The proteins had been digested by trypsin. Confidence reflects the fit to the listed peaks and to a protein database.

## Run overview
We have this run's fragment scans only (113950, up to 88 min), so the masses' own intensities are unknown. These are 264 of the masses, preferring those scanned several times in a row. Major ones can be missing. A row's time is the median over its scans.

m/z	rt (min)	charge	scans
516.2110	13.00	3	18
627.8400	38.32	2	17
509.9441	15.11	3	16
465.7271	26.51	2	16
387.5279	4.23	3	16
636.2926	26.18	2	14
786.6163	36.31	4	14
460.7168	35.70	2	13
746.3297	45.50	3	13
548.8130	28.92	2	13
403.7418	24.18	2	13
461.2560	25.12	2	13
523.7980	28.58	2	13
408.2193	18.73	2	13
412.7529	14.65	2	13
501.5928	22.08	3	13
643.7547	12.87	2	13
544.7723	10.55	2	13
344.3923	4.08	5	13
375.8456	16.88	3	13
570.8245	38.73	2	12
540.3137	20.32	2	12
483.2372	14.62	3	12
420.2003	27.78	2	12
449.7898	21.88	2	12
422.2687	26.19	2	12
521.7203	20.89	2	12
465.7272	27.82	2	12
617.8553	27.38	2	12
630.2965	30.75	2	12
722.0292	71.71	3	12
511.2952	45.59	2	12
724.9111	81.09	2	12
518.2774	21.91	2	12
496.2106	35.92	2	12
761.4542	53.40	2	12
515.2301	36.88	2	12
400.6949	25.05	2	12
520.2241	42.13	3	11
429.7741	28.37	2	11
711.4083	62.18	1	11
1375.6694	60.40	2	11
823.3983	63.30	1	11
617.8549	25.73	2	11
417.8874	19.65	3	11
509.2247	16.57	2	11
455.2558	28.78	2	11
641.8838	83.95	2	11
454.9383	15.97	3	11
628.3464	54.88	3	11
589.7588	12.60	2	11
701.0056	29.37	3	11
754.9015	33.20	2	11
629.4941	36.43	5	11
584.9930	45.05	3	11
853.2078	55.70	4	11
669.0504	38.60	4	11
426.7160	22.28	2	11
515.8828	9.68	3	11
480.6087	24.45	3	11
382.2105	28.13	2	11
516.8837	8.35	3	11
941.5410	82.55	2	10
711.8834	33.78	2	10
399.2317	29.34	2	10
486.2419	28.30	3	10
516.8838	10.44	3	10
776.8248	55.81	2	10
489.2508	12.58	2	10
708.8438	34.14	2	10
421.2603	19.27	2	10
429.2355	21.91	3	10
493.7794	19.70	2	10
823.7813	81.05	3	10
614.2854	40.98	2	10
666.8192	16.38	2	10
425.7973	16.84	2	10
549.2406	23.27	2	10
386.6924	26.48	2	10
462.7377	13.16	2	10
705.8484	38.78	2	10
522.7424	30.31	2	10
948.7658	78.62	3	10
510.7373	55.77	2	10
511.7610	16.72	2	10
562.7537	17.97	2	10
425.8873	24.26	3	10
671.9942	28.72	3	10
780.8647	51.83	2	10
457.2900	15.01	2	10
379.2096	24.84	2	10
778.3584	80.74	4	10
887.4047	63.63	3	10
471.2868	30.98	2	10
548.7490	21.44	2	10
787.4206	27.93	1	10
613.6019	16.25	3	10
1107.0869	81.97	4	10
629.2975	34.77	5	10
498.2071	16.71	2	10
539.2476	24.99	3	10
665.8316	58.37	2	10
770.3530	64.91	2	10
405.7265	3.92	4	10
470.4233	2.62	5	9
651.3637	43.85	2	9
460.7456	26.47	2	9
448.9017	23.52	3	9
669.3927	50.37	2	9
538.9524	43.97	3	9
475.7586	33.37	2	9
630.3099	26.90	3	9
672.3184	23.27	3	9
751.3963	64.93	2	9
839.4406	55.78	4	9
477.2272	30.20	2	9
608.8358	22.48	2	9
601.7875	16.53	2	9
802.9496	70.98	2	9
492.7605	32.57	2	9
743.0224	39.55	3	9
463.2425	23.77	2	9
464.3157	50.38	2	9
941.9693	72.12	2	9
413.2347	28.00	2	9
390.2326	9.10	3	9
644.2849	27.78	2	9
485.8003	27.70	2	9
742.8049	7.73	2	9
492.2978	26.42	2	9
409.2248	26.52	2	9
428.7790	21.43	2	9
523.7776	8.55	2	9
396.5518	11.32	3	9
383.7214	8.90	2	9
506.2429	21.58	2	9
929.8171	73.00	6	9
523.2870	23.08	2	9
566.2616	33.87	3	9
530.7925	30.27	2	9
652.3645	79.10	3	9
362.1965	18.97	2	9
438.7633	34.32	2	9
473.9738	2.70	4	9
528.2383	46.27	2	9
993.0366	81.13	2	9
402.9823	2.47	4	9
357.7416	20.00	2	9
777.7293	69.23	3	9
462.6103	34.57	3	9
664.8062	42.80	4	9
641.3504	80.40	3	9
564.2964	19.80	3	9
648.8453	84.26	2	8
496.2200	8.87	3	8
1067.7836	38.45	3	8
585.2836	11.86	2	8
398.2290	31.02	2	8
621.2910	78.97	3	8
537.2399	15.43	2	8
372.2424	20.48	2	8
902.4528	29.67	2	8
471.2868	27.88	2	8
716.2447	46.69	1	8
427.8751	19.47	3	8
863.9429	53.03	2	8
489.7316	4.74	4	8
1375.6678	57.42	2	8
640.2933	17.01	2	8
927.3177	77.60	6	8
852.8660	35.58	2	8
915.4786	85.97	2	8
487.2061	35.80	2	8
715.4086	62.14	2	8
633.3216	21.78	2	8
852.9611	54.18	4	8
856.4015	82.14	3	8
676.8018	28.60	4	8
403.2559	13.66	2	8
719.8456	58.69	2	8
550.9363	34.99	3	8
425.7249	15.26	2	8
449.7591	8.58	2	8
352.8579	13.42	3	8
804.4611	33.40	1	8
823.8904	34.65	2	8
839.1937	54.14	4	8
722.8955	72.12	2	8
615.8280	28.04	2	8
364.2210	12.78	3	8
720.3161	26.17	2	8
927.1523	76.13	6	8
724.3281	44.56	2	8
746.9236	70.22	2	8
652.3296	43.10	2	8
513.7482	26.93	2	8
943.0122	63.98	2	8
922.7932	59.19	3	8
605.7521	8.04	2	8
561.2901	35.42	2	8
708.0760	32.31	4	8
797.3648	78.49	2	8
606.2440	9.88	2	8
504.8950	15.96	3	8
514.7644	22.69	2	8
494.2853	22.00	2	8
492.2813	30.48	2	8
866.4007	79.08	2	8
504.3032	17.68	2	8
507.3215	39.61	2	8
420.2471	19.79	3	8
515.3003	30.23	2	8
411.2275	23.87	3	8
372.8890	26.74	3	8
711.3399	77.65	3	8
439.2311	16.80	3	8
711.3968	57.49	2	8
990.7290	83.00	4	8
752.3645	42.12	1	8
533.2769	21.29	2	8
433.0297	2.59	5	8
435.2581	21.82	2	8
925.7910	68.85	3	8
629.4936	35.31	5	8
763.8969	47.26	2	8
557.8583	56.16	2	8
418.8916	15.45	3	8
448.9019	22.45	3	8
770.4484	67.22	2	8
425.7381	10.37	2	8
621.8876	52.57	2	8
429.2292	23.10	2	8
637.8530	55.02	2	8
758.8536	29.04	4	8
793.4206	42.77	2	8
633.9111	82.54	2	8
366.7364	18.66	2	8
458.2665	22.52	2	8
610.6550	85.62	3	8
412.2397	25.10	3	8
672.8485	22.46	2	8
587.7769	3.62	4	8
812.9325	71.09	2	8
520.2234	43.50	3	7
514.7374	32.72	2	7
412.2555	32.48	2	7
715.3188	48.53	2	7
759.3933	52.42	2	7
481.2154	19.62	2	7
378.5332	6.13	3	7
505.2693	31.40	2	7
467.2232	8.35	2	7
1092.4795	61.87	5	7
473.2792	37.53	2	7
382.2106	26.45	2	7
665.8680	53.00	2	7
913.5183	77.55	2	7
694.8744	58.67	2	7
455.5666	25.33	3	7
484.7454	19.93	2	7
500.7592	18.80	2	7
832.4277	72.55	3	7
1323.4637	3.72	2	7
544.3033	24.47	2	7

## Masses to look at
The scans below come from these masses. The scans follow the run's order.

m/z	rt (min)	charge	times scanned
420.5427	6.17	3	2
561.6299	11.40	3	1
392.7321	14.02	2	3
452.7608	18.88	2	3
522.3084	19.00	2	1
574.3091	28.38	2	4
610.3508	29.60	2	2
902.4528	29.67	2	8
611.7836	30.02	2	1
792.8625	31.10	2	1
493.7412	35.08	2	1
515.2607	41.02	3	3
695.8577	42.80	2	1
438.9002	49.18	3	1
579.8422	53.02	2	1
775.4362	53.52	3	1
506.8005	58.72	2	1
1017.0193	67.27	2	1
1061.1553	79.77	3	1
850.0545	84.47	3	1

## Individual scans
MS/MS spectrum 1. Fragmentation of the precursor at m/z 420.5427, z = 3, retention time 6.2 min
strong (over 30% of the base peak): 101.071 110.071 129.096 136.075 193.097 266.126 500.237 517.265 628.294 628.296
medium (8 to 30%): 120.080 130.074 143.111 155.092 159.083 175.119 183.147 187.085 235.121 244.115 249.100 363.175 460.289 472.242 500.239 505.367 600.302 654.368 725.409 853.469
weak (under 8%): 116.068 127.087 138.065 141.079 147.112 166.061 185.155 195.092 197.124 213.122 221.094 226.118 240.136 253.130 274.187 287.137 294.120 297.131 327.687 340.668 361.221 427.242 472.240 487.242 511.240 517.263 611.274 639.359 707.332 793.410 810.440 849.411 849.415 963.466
Plausible peptides:
* GYGEGAAGHVSVR, 99%
Ions assigned:
  110.07 imm. H
  136.08 imm. Y
  175.12 y1
  193.10 a2
  221.09 b2
  266.13 internal AGH
  274.19 y2
  327.69 y6(2+)
  361.22 y3
  427.24 y9(2+)
  460.29 y4
  654.37 y6
  725.41 y7
  853.47 y9

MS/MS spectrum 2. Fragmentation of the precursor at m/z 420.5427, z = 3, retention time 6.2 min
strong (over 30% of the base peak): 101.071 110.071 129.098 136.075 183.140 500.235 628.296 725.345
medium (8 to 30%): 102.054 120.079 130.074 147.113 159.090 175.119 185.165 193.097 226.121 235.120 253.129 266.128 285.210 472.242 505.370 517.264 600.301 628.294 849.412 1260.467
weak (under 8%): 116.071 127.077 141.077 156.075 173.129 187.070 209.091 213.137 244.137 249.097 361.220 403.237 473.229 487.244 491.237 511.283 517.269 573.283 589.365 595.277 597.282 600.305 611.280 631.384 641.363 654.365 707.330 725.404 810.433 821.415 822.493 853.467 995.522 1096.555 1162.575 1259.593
Same precursor as scan 1 and at about the same time. Recurring here: scan 1's y1, y3, y6, y7 and y9.
Plausible peptides:
* GYGEGAAGHVSVR, 90%
Ions assigned:
  102.05 imm. E
  110.07 imm. H
  136.08 imm. Y
  175.12 y1
  193.10 a2
  361.22 y3
  654.37 y6
  725.40 y7
  853.47 y9

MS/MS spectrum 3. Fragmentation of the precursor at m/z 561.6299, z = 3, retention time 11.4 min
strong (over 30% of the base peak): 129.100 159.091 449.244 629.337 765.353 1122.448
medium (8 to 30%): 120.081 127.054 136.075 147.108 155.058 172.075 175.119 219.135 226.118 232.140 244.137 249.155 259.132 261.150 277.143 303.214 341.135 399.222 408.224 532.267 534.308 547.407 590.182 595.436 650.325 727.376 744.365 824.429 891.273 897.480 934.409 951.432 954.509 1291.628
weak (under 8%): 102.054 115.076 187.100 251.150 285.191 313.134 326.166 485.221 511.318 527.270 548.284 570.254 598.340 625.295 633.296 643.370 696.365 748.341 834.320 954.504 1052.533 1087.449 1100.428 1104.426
Plausible peptides:
* YIIHAEPIDPNDKR selected as M+2, 99%
Ions assigned:
  102.05 imm. E
  136.08 imm. Y
  175.12 y1
  303.21 y2
  598.34 b5
  629.34 y5
  727.38 b6
  744.37 y6
  824.43 b7
  954.50 y8
  1052.53 b9
  1291.63 y11

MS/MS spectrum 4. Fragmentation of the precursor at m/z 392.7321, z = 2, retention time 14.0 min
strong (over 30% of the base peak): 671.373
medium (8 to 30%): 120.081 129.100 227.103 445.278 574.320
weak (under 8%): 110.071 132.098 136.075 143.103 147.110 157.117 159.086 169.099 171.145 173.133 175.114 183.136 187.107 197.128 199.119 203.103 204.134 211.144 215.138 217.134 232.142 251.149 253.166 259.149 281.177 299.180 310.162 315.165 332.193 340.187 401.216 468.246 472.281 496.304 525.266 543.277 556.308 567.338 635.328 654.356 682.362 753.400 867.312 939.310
Plausible peptides:
* LPELNAK, 85%
* IPEQGIK, 5%
The evidence is split between these peptides.
Ions assigned under the best match:
  211.14 b2
  227.10 internal PE
  315.17 y3-17
  332.19 y3
  340.19 b3
  445.28 y4
  525.27 internal PELNA
  556.31 y5-18
  574.32 y5
  671.37 y6

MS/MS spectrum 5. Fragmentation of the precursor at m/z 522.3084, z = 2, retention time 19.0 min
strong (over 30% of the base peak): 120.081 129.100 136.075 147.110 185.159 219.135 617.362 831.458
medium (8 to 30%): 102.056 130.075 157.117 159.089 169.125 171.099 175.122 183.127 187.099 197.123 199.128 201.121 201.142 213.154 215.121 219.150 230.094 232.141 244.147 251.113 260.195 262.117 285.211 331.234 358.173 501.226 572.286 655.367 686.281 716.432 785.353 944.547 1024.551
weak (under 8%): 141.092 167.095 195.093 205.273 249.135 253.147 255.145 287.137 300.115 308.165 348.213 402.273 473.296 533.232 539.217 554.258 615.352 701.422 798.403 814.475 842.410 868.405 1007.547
Plausible peptides:
* VLDVSQAAIK, 99%
Ions assigned:
  260.20 y2
  331.23 y3
  402.27 y4
  617.36 y6
  716.43 y7
  831.46 y8
  944.55 y9

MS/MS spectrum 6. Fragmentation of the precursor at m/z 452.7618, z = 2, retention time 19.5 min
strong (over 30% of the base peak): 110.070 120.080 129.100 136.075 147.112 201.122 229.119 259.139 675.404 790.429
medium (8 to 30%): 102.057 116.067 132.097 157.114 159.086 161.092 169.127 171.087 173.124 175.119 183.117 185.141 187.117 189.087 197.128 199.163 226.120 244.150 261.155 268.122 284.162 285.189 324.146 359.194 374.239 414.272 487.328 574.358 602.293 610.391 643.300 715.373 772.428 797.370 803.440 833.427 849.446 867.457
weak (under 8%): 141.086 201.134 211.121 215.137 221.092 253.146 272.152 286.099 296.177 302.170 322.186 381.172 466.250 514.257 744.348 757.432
Plausible peptides:
* LDTSILNK selected as M+1, 99%
Ions assigned:
  147.11 y1
  201.12 a2
  229.12 b2
  261.16 y2
  302.17 a3
  374.24 y3
  487.33 y4
  574.36 y5
  675.40 y6
  772.43 y7-18
  790.43 y7

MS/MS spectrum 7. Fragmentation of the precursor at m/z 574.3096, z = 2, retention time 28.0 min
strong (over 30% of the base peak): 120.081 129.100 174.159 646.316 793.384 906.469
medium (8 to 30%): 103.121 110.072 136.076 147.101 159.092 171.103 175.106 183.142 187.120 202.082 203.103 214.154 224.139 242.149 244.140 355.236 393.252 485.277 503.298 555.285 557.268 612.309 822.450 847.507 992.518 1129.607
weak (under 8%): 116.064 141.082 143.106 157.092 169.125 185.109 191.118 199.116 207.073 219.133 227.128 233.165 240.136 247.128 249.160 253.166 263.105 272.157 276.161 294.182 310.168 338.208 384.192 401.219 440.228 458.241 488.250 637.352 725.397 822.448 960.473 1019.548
Plausible peptides:
* QLLFASSPER, 99%
Ions assigned:
  120.08 imm. F
  214.15 a2
  224.14 b2-18
  242.15 b2
  338.21 b3-17
  355.24 b3
  384.19 y3-17
  401.22 y3
  485.28 b4-17
  488.25 y4
  557.27 y5-18
  646.32 y6
  793.38 y7
  906.47 y8
  1019.55 y9

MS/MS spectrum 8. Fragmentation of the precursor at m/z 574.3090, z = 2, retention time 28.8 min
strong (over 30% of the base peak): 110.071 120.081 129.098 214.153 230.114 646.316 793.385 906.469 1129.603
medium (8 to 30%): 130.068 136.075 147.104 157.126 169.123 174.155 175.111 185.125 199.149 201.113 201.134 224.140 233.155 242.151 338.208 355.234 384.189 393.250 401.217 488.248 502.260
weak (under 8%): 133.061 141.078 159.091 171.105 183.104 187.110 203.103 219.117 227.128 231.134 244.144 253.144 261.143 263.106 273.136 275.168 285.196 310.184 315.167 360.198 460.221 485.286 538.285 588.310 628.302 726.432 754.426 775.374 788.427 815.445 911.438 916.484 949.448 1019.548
Same precursor as scan 7. Shared peaks include that scan's b2, b3, y3, y4, y6, y7, y8 and y9.
Plausible peptides:
* QLLFASSPER, 99%
Ions assigned:
  120.08 imm. F
  214.15 a2
  224.14 b2-18
  242.15 b2
  338.21 b3-17
  355.23 b3
  384.19 y3-17
  401.22 y3
  488.25 y4
  628.30 y6-18
  646.32 y6
  775.37 y7-18
  793.39 y7
  906.47 y8
  1019.55 y9

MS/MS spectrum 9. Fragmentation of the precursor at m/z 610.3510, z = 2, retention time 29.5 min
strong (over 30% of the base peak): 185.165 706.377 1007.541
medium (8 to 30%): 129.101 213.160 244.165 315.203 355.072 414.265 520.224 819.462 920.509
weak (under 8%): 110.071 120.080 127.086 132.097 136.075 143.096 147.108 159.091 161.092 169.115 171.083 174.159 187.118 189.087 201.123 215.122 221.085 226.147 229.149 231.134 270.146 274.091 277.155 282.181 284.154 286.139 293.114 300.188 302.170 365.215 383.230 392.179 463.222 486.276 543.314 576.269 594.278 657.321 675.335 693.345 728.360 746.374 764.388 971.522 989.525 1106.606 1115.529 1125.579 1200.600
Plausible peptides:
* LVSTIYEVAPK, 99%
Ions assigned:
  129.10 y1-18
  136.08 imm. Y
  161.09 internal ST-28
  185.17 a2
  189.09 internal ST
  213.16 b2
  244.17 y2
  277.16 internal IY
  282.18 b3-18
  293.11 internal YE
  300.19 b3
  302.17 internal STI
  315.20 y3
  383.23 b4-18
  392.18 internal YEV
  463.22 internal YEVA
  543.31 y5
  706.38 y6
  819.46 y7
  920.51 y8
  989.53 y9-18
  1007.54 y9
  1106.61 y10

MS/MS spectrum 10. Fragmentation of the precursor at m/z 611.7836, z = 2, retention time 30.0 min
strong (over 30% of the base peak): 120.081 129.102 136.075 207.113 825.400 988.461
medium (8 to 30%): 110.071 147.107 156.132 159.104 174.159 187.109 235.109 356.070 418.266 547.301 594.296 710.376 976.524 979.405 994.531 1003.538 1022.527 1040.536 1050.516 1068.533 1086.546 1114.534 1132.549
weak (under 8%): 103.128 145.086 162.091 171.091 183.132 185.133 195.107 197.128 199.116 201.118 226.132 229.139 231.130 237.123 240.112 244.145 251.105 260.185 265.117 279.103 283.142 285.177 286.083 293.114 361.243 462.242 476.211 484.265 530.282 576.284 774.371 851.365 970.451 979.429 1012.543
Plausible peptides:
* SFYDYEGTLK, 99%
Ions assigned:
  120.08 imm. F
  129.10 y1-18
  136.08 imm. Y
  207.11 a2
  235.11 b2
  265.12 internal YE-28
  293.11 internal YE
  361.24 y3
  418.27 y4
  530.28 y5-17
  547.30 y5
  710.38 y6
  825.40 y7
  970.45 y8-18
  988.46 y8

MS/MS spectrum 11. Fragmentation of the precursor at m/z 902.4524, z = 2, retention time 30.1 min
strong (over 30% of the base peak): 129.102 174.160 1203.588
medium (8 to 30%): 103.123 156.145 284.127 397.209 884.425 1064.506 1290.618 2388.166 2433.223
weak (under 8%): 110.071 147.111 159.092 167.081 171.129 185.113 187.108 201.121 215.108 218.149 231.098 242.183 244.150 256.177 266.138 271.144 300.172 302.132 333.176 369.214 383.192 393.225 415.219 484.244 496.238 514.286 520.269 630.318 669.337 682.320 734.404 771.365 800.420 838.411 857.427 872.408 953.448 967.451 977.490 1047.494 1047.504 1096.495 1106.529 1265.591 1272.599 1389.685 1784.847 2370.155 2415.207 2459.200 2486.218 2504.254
Plausible peptides:
* DVSIVSPEGGETITASGGK, 99%
Ions assigned:
  129.10 y1-18
  147.11 y1
  187.11 a2
  284.13 b3-18
  302.13 b3
  397.21 b4-18
  415.22 b4
  514.29 b5
  520.27 y6
  734.40 y8
  977.49 y11
  1106.53 y12
  1203.59 y13
  1272.60 y14-18
  1290.62 y14
  1389.69 y15

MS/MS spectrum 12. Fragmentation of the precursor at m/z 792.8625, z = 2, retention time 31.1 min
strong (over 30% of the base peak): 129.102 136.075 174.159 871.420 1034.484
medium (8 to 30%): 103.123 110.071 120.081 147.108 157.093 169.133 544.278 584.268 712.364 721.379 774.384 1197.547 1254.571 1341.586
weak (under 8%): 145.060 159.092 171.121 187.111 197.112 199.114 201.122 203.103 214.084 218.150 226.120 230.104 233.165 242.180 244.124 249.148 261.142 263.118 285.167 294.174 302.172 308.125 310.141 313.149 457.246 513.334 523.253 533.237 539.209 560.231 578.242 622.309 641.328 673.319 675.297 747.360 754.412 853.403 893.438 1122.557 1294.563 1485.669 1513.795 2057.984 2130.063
Plausible peptides:
* VGSSGYYPTESYFK, 99%
Ions assigned:
  120.08 imm. F
  129.10 a2
  136.08 imm. Y
  145.06 internal GS
  226.12 b3-18
  308.13 internal SGY
  313.15 b4-18
  457.25 y3
  533.24 b6-18
  544.28 y4
  578.24 internal PTESY
  673.32 y5
  853.40 y7-18
  871.42 y7
  1034.48 y8
  1197.55 y9
  1254.57 y10
  1485.67 y13

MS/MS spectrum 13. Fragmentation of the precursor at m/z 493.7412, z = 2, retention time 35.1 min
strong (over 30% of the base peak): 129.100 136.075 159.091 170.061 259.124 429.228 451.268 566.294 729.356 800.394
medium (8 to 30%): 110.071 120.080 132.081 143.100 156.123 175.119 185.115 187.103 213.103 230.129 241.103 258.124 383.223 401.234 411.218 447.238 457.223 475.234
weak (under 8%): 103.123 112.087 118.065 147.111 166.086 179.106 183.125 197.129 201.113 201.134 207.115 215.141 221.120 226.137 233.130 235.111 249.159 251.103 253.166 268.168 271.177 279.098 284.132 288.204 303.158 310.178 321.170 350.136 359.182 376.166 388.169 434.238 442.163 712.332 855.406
Plausible peptides:
* WAYDYLR, 99%
Ions assigned:
  112.09 imm. R-17
  136.08 imm. Y
  159.09 imm. W
  175.12 y1
  230.13 a2
  251.10 internal YD-28
  258.12 b2
  271.18 y2-17
  279.10 internal YD
  288.20 y2
  350.14 internal AYD
  434.24 y3-17
  442.16 internal YDY
  451.27 y3
  566.29 y4
  712.33 y5-17
  729.36 y5
  800.39 y6

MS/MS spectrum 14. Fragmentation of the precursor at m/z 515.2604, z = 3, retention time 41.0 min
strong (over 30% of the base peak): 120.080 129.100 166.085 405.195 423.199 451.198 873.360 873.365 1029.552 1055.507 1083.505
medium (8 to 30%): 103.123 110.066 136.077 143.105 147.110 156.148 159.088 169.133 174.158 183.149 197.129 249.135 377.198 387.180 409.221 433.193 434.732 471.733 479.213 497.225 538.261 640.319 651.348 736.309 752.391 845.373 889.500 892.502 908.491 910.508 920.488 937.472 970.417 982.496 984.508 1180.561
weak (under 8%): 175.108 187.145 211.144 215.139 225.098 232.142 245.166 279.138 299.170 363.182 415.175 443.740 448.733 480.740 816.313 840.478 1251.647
Plausible peptides:
* YSAHNYHPLPVVF, 99%
Ions assigned:
  120.08 imm. F
  136.08 imm. Y
  166.09 y1
  415.18 internal HNY
  640.32 b11(2+)
  736.31 b6
  845.37 a7
  873.37 b7
  970.42 b8
  1055.51 a9
  1083.51 b9
  1180.56 b10

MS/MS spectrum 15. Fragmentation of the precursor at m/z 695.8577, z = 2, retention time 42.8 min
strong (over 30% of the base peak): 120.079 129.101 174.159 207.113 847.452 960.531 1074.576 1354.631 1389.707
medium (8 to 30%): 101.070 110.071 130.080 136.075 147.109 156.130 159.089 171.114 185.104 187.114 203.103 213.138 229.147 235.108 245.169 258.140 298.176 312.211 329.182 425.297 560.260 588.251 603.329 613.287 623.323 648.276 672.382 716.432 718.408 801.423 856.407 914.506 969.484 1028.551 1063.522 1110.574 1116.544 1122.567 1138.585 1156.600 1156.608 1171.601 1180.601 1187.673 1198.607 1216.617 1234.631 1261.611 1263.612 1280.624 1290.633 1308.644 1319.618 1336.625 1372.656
Plausible peptides:
* SFQNLEHLFQK, 99%
Ions assigned:
  101.07 imm. Q
  110.07 imm. H
  120.08 imm. F
  129.10 y1-18
  207.11 a2
  235.11 b2
  672.38 y5
  801.42 y6
  914.51 y7
  969.48 b8
  1028.55 y8
  1116.54 b9
  1156.61 y9

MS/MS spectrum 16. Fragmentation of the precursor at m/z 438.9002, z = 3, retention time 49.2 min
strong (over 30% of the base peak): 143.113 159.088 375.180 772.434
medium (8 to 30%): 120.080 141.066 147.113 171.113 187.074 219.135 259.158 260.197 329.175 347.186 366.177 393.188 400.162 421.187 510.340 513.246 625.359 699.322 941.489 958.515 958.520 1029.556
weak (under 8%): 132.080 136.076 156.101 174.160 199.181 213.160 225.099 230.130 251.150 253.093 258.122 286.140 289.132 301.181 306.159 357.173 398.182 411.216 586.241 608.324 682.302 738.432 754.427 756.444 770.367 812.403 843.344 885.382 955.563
Plausible peptides:
* VADAWFDHILK, 99%
Ions assigned:
  120.08 imm. F
  147.11 y1
  171.11 b2
  260.20 y2
  286.14 b3
  357.17 b4
  366.18 internal DHI
  400.16 internal FDH
  510.34 y4
  513.25 internal FDHI
  586.24 internal WFDH
  625.36 y5
  754.43 y6-18
  772.43 y6
  941.49 y7-17
  958.52 y7
  1029.56 y8

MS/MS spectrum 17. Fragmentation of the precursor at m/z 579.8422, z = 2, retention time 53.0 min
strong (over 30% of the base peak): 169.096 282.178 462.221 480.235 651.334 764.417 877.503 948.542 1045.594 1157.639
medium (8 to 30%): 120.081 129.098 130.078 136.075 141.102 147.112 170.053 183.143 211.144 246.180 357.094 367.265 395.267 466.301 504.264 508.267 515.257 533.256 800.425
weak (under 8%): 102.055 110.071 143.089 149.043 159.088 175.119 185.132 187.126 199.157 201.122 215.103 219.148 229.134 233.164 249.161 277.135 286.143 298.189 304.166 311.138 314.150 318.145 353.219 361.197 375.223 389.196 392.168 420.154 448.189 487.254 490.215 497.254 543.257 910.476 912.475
Plausible peptides:
* IPALIFEEVK, 99%
Ions assigned:
  102.06 imm. E
  120.08 imm. F
  141.10 internal PA-28
  147.11 y1
  169.10 internal PA
  211.14 b2
  246.18 y2
  282.18 b3
  375.22 y3
  395.27 b4
  504.26 y4
  651.33 y5
  764.42 y6
  877.50 y7
  948.54 y8
  1045.59 y9

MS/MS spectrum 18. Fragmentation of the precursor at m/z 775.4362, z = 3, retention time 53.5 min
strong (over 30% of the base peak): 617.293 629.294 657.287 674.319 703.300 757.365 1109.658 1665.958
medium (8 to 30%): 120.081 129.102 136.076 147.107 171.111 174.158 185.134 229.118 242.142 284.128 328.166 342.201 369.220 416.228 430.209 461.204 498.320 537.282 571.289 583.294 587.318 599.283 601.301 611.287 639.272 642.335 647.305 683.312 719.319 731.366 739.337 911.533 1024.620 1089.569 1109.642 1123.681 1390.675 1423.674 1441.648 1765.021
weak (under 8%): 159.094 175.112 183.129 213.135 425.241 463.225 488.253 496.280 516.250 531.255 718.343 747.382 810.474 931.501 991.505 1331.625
Plausible peptides:
* Q[Deamidated]ATASVVPSASSLVITALKEPPR selected as M+1, 65%
* QATASVVPSASSLVITALKEPPR selected as M+2, 10%
A deamidated peptide is hard to tell from a heavier isotope of the unmodified one.
Ions assigned under the best match:
  284.13 b3-18
  369.22 y3
  810.47 y7
  911.53 y8
  1024.62 y9
  1123.68 y10
  1665.96 y16
  1765.02 y17

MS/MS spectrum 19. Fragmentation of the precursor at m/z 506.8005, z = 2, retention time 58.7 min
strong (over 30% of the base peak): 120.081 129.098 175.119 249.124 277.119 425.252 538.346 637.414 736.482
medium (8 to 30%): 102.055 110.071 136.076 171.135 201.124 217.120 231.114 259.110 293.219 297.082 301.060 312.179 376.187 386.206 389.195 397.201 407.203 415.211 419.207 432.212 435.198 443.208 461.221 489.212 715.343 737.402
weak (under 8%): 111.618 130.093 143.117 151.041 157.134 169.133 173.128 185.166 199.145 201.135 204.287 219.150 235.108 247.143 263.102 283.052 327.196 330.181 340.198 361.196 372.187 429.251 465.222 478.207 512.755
Plausible peptides:
* EFVVLLHR, 95%
Ions assigned:
  102.06 a1
  110.07 imm. H
  120.08 imm. F
  175.12 y1
  199.15 internal VV
  219.15 internal FV-28
  247.14 internal FV
  249.12 a2
  259.11 b2-18
  277.12 b2
  312.18 y2
  376.19 b3
  538.35 y4
  637.41 y5
  736.48 y6

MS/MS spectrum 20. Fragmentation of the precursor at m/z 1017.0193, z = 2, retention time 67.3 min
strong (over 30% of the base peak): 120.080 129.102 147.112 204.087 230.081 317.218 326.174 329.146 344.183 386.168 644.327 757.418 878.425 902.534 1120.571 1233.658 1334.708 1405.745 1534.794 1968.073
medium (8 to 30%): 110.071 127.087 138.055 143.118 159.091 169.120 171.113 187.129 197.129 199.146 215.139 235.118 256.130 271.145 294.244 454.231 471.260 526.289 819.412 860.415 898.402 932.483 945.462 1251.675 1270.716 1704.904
Plausible peptides:
* NDVGIEATLTSIEDVTVEK, 99%
Ions assigned:
  129.10 y1-18
  143.12 internal GI-28
  147.11 y1
  171.11 internal GI
  197.13 internal TL-18
  215.14 internal TL
  230.08 b2
  329.15 b3
  386.17 b4
  819.41 y7
  932.48 y8
  1120.57 y10
  1233.66 y11
  1334.71 y12
  1405.75 y13
  1534.79 y14
  1704.90 y16

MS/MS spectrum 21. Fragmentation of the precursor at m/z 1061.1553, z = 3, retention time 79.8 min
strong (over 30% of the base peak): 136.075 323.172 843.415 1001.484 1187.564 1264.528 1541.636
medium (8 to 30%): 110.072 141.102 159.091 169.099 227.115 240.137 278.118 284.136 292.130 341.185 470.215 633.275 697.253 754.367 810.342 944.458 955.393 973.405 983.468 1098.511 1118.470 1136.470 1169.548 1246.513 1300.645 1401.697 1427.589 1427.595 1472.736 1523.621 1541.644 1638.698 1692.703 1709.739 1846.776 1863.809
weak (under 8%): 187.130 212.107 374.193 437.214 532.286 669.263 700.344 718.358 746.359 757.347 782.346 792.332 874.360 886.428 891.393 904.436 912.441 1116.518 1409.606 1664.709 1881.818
Plausible peptides:
* EEDWHLYYQYNPAATIWGTPLYWGHA, 99%
Ions assigned:
  110.07 imm. H
  136.08 imm. Y
  141.10 internal PA-28
  159.09 imm. W
  169.10 internal PA
  227.12 y2
  284.14 y3
  292.13 internal YQ
  341.19 internal PAAT
  470.22 y4
  633.28 y5
  669.26 a5
  697.25 b5
  746.36 y6
  754.37 internal PLYWGH
  782.35 a6
  792.33 b6-18
  810.34 b6
  843.42 y7
  944.46 y8
  955.39 b7-18
  973.41 b7
  983.47 y9-18
  1001.48 y9
  1118.47 b8-18
  1136.47 b8
  1169.55 y10-18
  1187.56 y10
  1246.51 b9-18
  1264.53 b9
  1300.65 y11
  1401.70 y12
  1427.59 b10
  1472.74 y13
  1523.62 b11-18
  1541.64 b11
  1638.70 b12
  1692.70 b13-17
  1709.74 b13
  1863.81 b15-18
  1881.82 b15

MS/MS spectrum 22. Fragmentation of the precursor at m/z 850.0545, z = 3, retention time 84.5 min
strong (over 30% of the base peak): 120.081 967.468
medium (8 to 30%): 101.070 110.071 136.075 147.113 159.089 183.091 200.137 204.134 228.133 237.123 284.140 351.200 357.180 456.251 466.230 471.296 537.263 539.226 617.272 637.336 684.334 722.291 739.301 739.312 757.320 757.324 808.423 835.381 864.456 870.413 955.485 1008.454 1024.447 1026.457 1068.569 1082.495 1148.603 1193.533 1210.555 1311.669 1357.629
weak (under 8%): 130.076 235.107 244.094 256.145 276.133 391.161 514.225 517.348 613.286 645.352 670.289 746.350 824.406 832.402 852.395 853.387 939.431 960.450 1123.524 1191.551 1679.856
Plausible peptides:
* QNQNANSLSSFFQDPWFADFGK, 99%
Ions assigned:
  101.07 a1
  120.08 imm. F
  147.11 y1
  159.09 imm. W
  204.13 y2
  235.11 internal SF
  244.09 internal QD
  256.15 internal PW-28
  276.13 internal FQ
  284.14 internal PW
  351.20 y3
  391.16 internal FQD
  466.23 y4
  537.26 y5
  539.23 b5-17
  617.27 internal PWFAD
  670.29 b6
  684.33 y6
  739.31 b7-18
  757.32 b7
  852.40 b8-18
  853.39 b8-17
  870.41 b8
  939.43 b9-18
  967.47 y8
  1026.46 b10-18
  1082.50 y9
  1191.55 b11
  1193.53 y10-17
  1210.56 y10
  1357.63 y11

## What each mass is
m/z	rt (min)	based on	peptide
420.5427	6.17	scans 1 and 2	GYGEGAAGHVSVR
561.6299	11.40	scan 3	YIIHAEPIDPNDKR selected as M+2
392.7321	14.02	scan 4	LPELNAK
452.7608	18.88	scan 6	LDTSILNK selected as M+1
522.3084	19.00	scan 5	VLDVSQAAIK
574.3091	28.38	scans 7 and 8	QLLFASSPER
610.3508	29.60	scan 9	LVSTIYEVAPK
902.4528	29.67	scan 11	DVSIVSPEGGETITASGGK
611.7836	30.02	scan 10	SFYDYEGTLK
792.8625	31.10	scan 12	VGSSGYYPTESYFK
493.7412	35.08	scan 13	WAYDYLR
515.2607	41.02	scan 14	YSAHNYHPLPVVF
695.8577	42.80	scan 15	SFQNLEHLFQK
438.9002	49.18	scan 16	VADAWFDHILK
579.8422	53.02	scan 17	IPALIFEEVK
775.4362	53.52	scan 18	Q[Deamidated]ATASVVPSASSLVITALKEPPR selected as M+1 (uncertain)
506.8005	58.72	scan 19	EFVVLLHR
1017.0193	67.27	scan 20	NDVGIEATLTSIEDVTVEK
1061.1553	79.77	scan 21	EEDWHLYYQYNPAATIWGTPLYWGHA
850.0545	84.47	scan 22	QNQNANSLSSFFQDPWFADFGK